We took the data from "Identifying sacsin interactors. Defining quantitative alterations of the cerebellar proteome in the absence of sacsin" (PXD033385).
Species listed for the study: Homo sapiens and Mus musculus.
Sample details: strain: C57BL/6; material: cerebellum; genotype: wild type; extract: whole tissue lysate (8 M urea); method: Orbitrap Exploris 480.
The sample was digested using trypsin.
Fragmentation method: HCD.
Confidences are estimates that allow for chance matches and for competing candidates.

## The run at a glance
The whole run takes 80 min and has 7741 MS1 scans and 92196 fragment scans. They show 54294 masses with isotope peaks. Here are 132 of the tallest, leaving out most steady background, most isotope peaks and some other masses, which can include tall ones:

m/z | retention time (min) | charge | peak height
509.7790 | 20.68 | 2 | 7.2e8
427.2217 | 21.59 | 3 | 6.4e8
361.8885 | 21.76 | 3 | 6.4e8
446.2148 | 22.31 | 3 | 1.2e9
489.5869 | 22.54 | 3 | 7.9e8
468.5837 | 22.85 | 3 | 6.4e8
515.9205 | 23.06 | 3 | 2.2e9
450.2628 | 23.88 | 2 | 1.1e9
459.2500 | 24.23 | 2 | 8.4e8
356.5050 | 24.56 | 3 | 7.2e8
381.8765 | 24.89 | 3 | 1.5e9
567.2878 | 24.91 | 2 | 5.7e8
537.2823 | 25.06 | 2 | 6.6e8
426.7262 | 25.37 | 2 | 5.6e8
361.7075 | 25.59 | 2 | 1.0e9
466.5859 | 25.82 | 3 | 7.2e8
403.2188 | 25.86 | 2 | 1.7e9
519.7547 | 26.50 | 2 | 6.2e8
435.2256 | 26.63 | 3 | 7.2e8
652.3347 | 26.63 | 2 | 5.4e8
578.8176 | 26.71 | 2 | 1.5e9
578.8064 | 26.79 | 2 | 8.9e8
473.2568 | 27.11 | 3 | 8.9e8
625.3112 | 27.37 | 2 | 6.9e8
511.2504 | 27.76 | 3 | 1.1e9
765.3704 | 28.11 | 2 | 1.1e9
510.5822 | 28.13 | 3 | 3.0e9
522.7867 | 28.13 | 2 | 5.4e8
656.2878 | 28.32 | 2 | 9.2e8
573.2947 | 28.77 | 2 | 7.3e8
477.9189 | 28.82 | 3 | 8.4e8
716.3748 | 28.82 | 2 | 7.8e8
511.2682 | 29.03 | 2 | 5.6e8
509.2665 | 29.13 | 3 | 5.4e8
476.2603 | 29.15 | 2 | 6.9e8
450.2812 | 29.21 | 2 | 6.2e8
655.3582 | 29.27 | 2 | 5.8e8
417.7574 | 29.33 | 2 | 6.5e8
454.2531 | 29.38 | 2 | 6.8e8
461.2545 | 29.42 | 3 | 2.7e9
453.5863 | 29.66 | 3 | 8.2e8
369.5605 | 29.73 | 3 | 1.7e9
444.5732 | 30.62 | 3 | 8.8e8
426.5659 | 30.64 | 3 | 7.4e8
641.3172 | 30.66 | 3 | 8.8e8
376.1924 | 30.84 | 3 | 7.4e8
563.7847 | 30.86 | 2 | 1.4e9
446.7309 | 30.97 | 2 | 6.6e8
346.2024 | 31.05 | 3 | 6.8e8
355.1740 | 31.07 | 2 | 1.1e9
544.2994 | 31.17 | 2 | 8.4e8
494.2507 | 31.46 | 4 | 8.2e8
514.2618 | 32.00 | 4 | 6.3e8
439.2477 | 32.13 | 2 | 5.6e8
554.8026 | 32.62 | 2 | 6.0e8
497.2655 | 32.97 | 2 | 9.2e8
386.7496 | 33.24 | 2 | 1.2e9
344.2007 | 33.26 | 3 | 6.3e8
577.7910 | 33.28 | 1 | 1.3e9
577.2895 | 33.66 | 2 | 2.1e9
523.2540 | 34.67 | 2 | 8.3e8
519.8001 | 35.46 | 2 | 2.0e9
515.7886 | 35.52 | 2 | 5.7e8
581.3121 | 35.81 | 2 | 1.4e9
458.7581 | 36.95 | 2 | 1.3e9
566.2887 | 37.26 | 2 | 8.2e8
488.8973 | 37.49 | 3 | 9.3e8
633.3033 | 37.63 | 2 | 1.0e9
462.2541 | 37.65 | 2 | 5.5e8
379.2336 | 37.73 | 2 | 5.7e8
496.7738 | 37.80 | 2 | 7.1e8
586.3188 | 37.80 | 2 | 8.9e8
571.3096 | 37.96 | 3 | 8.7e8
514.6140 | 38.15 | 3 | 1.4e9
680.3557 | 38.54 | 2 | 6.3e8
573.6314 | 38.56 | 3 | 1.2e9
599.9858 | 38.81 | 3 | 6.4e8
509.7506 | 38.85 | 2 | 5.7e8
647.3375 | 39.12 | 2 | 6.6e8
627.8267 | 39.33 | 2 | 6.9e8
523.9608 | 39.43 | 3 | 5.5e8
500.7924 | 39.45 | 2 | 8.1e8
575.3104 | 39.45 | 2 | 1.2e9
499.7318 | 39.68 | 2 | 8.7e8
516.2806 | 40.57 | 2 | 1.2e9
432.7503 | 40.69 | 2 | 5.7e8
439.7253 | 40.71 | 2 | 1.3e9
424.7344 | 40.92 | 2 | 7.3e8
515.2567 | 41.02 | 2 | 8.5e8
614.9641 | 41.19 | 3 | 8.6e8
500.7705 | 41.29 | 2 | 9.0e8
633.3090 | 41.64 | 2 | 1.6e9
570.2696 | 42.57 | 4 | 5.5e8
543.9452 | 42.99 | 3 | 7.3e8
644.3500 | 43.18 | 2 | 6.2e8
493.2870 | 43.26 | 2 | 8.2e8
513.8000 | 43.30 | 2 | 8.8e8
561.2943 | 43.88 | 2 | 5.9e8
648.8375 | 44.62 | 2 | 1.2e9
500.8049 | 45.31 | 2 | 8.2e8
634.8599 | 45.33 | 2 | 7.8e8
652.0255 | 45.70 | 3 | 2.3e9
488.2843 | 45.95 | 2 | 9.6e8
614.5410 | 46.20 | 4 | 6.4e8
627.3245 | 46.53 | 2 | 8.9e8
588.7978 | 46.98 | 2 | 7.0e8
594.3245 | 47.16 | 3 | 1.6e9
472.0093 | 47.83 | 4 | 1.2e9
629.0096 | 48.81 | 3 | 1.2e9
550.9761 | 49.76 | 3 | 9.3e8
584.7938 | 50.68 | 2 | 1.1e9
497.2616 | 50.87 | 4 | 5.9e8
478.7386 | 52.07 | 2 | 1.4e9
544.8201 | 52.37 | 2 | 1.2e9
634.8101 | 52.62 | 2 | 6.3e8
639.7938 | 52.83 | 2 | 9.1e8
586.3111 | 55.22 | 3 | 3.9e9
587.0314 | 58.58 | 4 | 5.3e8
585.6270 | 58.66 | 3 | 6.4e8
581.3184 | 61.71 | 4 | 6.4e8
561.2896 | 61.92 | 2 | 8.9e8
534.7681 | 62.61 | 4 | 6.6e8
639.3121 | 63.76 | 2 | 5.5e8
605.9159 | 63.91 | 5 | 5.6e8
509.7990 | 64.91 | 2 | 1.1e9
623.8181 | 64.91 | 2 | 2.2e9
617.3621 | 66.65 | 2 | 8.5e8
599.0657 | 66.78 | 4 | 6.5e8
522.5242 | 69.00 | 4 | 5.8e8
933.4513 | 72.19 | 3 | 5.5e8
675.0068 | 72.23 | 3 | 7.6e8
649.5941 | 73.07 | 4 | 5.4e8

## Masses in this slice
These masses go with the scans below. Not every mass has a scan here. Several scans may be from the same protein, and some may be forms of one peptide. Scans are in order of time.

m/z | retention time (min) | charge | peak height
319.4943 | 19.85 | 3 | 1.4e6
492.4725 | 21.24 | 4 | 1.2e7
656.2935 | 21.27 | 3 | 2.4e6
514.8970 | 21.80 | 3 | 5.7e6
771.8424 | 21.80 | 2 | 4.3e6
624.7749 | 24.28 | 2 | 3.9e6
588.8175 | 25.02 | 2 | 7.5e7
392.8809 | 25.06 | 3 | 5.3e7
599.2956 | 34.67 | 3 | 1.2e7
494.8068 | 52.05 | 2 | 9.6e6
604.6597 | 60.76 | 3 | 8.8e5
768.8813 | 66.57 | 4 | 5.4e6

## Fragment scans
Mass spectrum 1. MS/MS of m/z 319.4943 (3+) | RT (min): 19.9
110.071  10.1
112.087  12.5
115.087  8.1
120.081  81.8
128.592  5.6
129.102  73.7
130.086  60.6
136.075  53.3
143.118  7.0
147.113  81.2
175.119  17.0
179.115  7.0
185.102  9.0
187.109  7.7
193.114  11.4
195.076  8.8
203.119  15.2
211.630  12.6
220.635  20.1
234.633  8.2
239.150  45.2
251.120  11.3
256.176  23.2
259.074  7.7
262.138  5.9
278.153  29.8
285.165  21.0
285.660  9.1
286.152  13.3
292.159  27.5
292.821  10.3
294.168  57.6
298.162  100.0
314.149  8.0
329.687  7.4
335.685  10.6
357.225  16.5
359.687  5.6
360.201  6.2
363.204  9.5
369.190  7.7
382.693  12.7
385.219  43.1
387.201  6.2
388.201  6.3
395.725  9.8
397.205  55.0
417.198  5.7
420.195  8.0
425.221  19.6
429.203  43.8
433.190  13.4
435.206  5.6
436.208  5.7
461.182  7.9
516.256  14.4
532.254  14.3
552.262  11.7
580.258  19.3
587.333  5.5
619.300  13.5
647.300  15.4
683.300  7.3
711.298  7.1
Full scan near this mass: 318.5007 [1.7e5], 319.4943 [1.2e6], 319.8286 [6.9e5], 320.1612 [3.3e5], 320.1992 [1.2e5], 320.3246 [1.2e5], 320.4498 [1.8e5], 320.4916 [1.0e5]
Ion assignments: Imm-R-NH3 at 112.087 | b2-NH3++ at 120.081 | b2++ at 128.592 | y1-H2O+ at 129.102 | y1-NH3+ at 130.086 | y1+ at 147.113 | b3++ at 193.114 | b2-NH3+ at 239.150 | b2+ at 256.176 | y2+ at 278.153 | p-CH4SO+++ at 298.162 | a3+ at 357.225 | b3+ at 385.219 | y6-CH4SO++ at 397.205 | y6-H2O++ at 420.195 | y3+ at 425.221 | y6++ at 429.203 | b4+ at 532.254 | int(REM(ox)F) at 580.258
Match: VREM(ox)FMK (confident)

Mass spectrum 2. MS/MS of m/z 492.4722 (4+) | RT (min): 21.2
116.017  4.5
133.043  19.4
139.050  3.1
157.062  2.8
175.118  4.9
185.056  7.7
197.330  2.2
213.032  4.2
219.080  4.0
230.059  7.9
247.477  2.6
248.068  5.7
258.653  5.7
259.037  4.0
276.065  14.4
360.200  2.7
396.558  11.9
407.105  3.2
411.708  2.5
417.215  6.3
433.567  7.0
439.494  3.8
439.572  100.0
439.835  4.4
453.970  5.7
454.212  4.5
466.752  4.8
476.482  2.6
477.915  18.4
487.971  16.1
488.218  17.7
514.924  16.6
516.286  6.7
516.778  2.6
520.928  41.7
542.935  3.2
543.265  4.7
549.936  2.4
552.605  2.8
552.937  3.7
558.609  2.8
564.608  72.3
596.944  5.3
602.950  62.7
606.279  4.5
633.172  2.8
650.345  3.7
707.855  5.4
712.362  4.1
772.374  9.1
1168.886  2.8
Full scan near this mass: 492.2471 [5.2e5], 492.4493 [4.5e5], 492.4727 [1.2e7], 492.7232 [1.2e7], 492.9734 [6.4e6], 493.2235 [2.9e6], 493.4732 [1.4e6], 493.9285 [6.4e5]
Ion assignments: a1+ at 133.043 | y1+ at 175.118 | a2+ at 248.068 | y4++ at 258.653 | b2+ at 276.065 | y3+ at 360.200 | y10+++ at 396.558 | b3+ at 407.105 | y7++ at 417.215 | y11+++ at 439.572 | y8++ at 466.752 | y12+++ at 477.915 | p-H2O++++ at 487.971 | p-NH3++++ at 488.218 | y9++ at 516.286 | y13+++ at 520.928 | y14+++ at 564.608 | y15+++ at 602.950 | y11-NH3++ at 650.345 | y12-NH3++ at 707.855 | y13-NH3++ at 772.374
Match: C(cam)DMEDERVVSTERGQR (confident)

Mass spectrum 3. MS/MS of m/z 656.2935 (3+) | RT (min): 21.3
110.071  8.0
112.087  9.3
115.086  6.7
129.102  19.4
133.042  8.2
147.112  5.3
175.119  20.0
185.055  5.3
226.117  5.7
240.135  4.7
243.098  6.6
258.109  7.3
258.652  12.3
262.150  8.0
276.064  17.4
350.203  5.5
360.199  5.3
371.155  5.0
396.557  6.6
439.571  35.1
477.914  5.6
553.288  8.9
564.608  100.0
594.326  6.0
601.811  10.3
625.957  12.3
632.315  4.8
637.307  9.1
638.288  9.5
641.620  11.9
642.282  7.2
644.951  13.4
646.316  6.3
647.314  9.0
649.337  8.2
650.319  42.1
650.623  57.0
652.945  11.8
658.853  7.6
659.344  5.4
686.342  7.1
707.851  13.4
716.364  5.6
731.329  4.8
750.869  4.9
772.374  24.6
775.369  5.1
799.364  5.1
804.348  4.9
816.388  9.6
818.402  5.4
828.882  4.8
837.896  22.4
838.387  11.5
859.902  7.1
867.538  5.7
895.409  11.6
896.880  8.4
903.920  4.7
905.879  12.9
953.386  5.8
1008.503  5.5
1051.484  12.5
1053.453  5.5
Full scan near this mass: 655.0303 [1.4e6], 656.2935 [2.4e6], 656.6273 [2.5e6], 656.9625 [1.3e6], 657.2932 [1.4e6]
The same neutral mass as scan 2, in a different charge state and at about the same time. Shared peaks include that scan's b2+, y1+, y3+, y4++ and y14+++.
Ion assignments: Imm-R-NH3 at 112.087 | a1+ at 133.042 | y1+ at 175.119 | y4++ at 258.652 | b2+ at 276.064 | y3+ at 360.199 | y14+++ at 564.608 | y10++ at 594.326 | p-NH3+++ at 650.623 | y11++ at 658.853 | y12-NH3++ at 707.851 | y12++ at 716.364 | y13-NH3++ at 772.374 | b13++ at 804.348 | y7-NH3+ at 816.388 | y14-NH3++ at 837.896 | y15-NH3++ at 895.409 | b15++ at 896.880 | y15++ at 903.920
Match: C(cam)DMEDERVVSTERGQR (confident)

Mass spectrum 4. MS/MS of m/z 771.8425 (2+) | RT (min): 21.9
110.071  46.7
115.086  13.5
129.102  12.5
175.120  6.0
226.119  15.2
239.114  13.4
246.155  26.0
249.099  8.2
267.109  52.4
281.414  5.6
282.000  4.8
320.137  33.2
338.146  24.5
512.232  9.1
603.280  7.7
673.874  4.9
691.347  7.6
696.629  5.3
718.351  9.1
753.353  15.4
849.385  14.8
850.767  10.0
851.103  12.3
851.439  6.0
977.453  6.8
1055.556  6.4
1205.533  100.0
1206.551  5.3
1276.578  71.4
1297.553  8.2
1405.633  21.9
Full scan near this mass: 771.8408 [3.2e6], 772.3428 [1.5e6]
Ion assignments: Imm-H at 110.071 | y1+ at 175.120 | a2+ at 239.114 | y2+ at 246.155 | b2-H2O+ at 249.099 | b2+ at 267.109 | b3-H2O+ at 320.137 | b3+ at 338.146 | y11++ at 603.280 | y7+ at 718.351 | y8+ at 849.385 | y9+ at 977.453 | y11+ at 1205.533 | y12+ at 1276.578 | b12+ at 1297.553 | y13+ at 1405.633
Match: HEAPMQMASAQDAR (confident)

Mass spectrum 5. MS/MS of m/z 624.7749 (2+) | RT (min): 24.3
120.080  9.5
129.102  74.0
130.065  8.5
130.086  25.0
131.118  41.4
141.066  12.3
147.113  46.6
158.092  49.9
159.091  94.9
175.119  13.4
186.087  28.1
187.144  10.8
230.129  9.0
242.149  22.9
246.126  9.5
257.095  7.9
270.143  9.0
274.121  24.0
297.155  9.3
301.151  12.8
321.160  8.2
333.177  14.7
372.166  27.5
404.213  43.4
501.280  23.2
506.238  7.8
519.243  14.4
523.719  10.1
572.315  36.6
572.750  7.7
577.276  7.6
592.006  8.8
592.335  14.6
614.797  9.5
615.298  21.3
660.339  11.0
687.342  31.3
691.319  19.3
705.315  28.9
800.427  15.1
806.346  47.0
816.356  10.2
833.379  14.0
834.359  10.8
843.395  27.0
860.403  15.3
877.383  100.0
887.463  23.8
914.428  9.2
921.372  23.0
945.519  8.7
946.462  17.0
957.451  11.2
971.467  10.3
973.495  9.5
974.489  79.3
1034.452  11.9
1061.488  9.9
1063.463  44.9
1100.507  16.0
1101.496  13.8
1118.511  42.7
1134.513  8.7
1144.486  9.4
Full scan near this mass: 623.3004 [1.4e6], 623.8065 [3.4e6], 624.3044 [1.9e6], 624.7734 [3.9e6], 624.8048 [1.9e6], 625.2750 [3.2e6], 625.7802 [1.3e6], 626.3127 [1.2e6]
Ion assignments: y1-H2O+ at 129.102 | y1-NH3+ at 130.086 | y1+ at 147.113 | a2+ at 158.092 | Imm-W at 159.091 | b2+ at 186.087 | y3+ at 321.160 | b3+ at 372.166 | y5+ at 506.238 | y10-NH3++ at 523.719 | y6+ at 577.276 | y7+ at 691.319 | y8+ at 806.346 | y9+ at 877.383 | y10+ at 1063.463
Match: NAWADNANACAK (confident)

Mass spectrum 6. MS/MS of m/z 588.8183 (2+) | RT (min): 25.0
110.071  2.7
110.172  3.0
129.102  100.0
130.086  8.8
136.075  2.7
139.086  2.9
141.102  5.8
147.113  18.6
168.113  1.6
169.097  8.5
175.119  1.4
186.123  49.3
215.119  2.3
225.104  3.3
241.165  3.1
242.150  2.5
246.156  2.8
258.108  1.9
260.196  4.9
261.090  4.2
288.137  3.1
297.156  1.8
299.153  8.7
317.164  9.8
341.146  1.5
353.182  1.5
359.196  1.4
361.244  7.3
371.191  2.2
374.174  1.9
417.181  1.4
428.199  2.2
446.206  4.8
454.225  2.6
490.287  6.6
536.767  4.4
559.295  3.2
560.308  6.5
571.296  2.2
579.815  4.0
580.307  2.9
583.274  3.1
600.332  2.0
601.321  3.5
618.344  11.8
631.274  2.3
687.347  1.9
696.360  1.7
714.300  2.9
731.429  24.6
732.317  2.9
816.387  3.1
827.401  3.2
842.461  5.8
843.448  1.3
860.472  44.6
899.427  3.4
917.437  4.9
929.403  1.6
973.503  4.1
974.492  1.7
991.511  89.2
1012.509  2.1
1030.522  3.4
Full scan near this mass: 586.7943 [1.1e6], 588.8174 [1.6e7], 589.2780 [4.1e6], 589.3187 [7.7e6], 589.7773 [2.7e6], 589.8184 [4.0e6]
Ion assignments: y1-H2O+ at 129.102 | y1-NH3+ at 130.086 | y1+ at 147.113 | b2-H2O+ at 168.113 | b2-NH3+ at 169.097 | b2+ at 186.123 | int(LQ) at 242.150 | int(QE) at 258.108 | y2+ at 260.196 | int(ME) at 261.090 | b3-H2O+ at 299.153 | b3+ at 317.164 | int(ELQ-H2O) at 353.182 | y3+ at 361.244 | int(ELQ) at 371.191 | int(MEL) at 374.174 | b4-H2O+ at 428.199 | b4+ at 446.206 | y4+ at 490.287 | b5+ at 559.295 | y9++ at 560.308 | p-H2O++ at 579.815 | p-NH3++ at 580.307 | y5-H2O+ at 600.332 | y5-NH3+ at 601.321 | y5+ at 618.344 | b6+ at 687.347 | y6+ at 731.429 | b7+ at 816.387 | y7-H2O+ at 842.461 | y7-NH3+ at 843.448 | y7+ at 860.472 | b8-H2O+ at 899.427 | b8+ at 917.437 | y8-H2O+ at 973.503 | y8-NH3+ at 974.492 | y8+ at 991.511 | b9-H2O+ at 1012.509 | b9+ at 1030.522
Match: GKMELQETIK (confident)

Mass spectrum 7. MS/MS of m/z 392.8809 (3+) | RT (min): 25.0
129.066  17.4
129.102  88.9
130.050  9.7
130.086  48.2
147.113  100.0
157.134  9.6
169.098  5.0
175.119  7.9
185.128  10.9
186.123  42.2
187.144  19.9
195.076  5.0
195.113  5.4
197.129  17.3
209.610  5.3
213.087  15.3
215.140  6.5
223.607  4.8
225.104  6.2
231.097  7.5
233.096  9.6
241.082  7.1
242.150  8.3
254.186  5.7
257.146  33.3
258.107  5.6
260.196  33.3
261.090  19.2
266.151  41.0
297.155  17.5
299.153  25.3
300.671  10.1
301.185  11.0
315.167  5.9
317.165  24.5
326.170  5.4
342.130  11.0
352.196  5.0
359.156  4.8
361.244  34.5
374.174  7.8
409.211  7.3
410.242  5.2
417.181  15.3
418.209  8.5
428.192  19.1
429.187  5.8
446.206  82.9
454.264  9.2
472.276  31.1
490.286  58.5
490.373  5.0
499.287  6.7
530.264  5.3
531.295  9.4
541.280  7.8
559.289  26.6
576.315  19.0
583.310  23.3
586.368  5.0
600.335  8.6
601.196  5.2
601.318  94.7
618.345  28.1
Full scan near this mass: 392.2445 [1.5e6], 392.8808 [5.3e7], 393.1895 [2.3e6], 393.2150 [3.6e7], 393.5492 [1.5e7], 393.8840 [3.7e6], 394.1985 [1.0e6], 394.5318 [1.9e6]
Same neutral mass as scan 6, at another charge and at about the same time. Shared peaks include that scan's b3+, b4+, b5+, y1+, y2+, y3+, y4+ and y5+.
Ion assignments: y1-H2O+ at 129.102 | y1-NH3+ at 130.086 | y1+ at 147.113 | b2-NH3+ at 169.098 | b2+ at 186.123 | int(TI-CO) at 187.144 | int(TI-H2O) at 197.129 | int(ET-H2O) at 213.087 | int(TI) at 215.140 | b4++ at 223.607 | int(ET) at 231.097 | int(ME-CO) at 233.096 | int(LQ) at 242.150 | int(QE) at 258.107 | y2+ at 260.196 | int(ME) at 261.090 | b3-H2O+ at 299.153 | y5-H2O++ at 300.671 | b3+ at 317.165 | int(QET) at 359.156 | y3+ at 361.244 | int(MEL) at 374.174 | a4+ at 418.209 | b4-H2O+ at 428.192 | b4+ at 446.206 | y4-H2O+ at 472.276 | y4+ at 490.286 | a5+ at 531.295 | b5-H2O+ at 541.280 | b5+ at 559.289 | y5-H2O+ at 600.335 | y5-NH3+ at 601.318 | y5+ at 618.345
Match: GKMELQETIK (confident)

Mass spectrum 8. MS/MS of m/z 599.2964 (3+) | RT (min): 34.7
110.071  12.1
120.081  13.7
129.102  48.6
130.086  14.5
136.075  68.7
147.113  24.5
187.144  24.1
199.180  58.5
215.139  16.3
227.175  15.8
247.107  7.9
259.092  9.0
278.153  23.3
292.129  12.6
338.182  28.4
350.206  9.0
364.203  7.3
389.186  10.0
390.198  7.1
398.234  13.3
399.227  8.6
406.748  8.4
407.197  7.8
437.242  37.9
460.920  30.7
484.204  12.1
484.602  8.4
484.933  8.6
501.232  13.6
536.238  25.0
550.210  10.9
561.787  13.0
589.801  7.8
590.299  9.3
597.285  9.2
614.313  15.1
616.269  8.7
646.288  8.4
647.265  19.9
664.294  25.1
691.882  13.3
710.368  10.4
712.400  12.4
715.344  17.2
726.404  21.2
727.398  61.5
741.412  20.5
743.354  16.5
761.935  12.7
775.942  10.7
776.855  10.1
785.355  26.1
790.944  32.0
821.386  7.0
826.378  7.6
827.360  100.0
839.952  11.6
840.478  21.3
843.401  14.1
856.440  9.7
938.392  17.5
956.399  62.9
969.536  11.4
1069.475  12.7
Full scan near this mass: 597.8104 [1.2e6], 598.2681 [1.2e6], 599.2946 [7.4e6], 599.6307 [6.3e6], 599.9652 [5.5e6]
Ion assignments: y1-H2O+ at 129.102 | y1-NH3+ at 130.086 | Imm-Y at 136.075 | y1+ at 147.113 | a2+ at 199.180 | b2+ at 227.175 | int(EE) at 259.092 | y2+ at 278.153 | int(YQ) at 292.129 | b6++ at 364.203 | y3-H2O+ at 389.186 | y3+ at 407.197 | int(KEDQ) at 501.232 | y4+ at 536.238 | int(EYQE) at 550.210 | y5-H2O+ at 646.288 | y5-NH3+ at 647.265 | y5+ at 664.294 | b6-NH3+ at 710.368 | b6+ at 727.398 | y12++ at 785.355 | y6+ at 827.360 | b7+ at 840.478 | y7-H2O+ at 938.392 | y7+ at 956.399 | b8+ at 969.536 | y8+ at 1069.475
Match: LIKEDQLEYQEEMK (confident)

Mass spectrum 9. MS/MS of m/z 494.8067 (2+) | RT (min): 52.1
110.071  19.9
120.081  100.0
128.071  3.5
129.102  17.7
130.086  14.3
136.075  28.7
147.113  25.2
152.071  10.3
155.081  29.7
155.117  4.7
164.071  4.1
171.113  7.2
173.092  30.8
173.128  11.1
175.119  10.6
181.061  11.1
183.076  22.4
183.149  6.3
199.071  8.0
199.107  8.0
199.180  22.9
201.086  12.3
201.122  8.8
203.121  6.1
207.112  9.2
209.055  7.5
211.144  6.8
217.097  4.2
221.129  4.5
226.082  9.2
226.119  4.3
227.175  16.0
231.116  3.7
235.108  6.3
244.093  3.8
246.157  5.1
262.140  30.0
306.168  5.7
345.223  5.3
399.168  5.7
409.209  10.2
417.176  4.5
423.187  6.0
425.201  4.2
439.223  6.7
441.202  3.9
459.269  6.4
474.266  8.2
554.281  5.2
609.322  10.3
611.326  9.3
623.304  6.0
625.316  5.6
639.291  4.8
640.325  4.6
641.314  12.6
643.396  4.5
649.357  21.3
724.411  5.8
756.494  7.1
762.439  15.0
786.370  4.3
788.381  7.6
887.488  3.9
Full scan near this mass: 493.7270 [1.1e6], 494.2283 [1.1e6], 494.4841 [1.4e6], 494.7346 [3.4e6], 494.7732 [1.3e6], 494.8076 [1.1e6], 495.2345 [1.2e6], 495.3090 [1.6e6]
Ion assignments: y1-H2O+ at 129.102 | y1-NH3+ at 130.086 | Imm-Y at 136.075 | y1+ at 147.113 | a2+ at 199.180 | b2+ at 227.175 | y3+ at 439.223 | y5+ at 649.357 | y6+ at 762.439
Match: LIIPIYEK (probable)

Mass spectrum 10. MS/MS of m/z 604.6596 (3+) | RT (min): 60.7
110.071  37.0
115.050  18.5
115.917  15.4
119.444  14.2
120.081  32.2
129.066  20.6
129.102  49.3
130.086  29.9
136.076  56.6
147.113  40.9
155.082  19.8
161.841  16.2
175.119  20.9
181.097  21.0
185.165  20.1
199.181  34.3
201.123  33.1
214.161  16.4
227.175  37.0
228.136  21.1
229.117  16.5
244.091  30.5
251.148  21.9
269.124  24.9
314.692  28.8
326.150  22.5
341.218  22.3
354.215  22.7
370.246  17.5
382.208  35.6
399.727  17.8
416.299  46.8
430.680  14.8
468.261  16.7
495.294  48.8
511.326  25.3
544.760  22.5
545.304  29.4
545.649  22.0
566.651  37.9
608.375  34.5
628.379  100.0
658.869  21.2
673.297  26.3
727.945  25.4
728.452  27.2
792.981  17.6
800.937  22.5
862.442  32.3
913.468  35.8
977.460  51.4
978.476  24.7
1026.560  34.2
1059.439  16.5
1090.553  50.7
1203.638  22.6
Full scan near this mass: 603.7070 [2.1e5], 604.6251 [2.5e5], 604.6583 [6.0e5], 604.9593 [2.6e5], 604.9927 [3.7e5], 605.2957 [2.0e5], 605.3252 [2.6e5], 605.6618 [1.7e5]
Ion assignments: b2+ at 115.050 | y1-H2O+ at 129.102 | y1-NH3+ at 130.086 | y1+ at 147.113 | b4+ at 269.124 | y5++ at 314.692 | b5+ at 326.150 | int(GGLI) at 341.218 | int(PGGGL) at 382.208 | y3+ at 416.299 | int(PGGGLI) at 495.294 | y5+ at 628.379 | y11++ at 658.869 | y15++ at 800.937 | y7+ at 862.442 | y8-CH4SO+ at 913.468 | y8+ at 977.460 | y9-CH4SO+ at 1026.560 | y9+ at 1090.553 | y10+ at 1203.638
Match: GGPGGGLIIIDSM(ox)PDIRK (confident)

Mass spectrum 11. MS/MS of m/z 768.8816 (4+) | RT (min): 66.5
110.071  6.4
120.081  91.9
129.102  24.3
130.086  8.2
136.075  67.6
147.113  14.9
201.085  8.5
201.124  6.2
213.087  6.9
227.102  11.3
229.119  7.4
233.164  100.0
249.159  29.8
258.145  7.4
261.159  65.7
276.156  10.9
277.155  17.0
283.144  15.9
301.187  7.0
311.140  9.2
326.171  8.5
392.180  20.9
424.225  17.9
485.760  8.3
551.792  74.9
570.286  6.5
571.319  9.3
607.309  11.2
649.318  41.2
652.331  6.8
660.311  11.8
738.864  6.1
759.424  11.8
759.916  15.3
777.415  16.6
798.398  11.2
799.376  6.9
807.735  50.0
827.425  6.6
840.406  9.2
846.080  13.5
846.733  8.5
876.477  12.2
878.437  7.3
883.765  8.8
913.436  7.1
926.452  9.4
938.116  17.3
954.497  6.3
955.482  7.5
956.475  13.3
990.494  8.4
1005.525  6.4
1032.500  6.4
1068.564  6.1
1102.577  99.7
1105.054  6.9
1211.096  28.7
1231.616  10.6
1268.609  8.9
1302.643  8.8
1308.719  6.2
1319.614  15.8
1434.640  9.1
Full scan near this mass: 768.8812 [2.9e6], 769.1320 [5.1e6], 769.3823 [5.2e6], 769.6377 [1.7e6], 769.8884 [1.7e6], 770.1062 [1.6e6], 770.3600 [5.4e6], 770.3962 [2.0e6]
Ion assignments: Imm-F at 120.081 | y1-H2O+ at 129.102 | y1-NH3+ at 130.086 | Imm-Y at 136.075 | y1+ at 147.113 | int(AE) at 201.085 | int(LD-CO) at 201.124 | int(DP) at 213.087 | int(EP) at 227.102 | int(LD) at 229.119 | a2+ at 233.164 | int(YL-CO) at 249.159 | y2-H2O+ at 258.145 | b2+ at 261.159 | y2+ at 276.156 | int(YL) at 277.155 | int(FY-CO) at 283.144 | int(FY) at 311.140 | int(LDP) at 326.171 | int(YLD) at 392.180 | b3+ at 424.225 | y9++ at 551.792 | int(PDTQK) at 570.286 | y10-H2O++ at 607.309 | y5+ at 649.318 | b5+ at 652.331 | y13++ at 738.864 | y6+ at 777.415 | y21+++ at 807.735 | y22+++ at 846.080 | y7+ at 876.477 | y23+++ at 883.765 | y16++ at 926.452 | y24+++ at 938.116 | y17++ at 990.494 | y8+ at 1005.525 | y9+ at 1102.577 | y19++ at 1105.054 | y21++ at 1211.096 | y10+ at 1231.616 | y22++ at 1268.609 | y11+ at 1302.643
Match: LFYLDPDTQKLDFSSAEPEVKPFEEK (confident)

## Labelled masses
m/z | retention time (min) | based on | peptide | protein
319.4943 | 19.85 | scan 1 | VREM(ox)FMK | Ndufa6
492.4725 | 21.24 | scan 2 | C(cam)DMEDERVVSTERGQR | Rab3c
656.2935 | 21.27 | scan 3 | C(cam)DMEDERVVSTERGQR | Rab3c
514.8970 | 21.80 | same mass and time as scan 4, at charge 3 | HEAPMQMASAQDAR | Rab3c
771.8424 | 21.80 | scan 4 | HEAPMQMASAQDAR | Rab3c
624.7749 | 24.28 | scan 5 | NAWADNANACAK | Sacm1l
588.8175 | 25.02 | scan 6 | GKMELQETIK | Ndufa6
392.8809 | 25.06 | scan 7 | GKMELQETIK | Ndufa6
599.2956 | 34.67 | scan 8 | LIKEDQLEYQEEMK | Dock9
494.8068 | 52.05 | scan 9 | LIIPIYEK | Dock9 (or a close relative)
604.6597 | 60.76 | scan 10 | GGPGGGLIIIDSM(ox)PDIRK | Unc13a
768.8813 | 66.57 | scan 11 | LFYLDPDTQKLDFSSAEPEVKPFEEK | Dock9

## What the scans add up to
- Scans 1, 6 and 7: 2 peptides of NADH dehydrogenase [ubiquinone] 1 alpha subcomplex subunit 6 (Ndufa6, Q9CQZ5). These scans cover residues 66-72 and 89-98 of its 131 residues.
- Scans 2, 3 and 4: 2 peptides of Ras-related protein Rab-3C (Rab3c, P62823). These scans cover residues 3-16 and 145-160 of its 227 residues.
- Scans 8, 9 and 11: 3 peptides of Dedicator of cytokinesis protein 9 (Dock9, Q8BIK4). These scans cover residues 349-374, 1726-1733 and 2023-2036 of its 2055 residues. 1 of the peptides could also come from a close relative.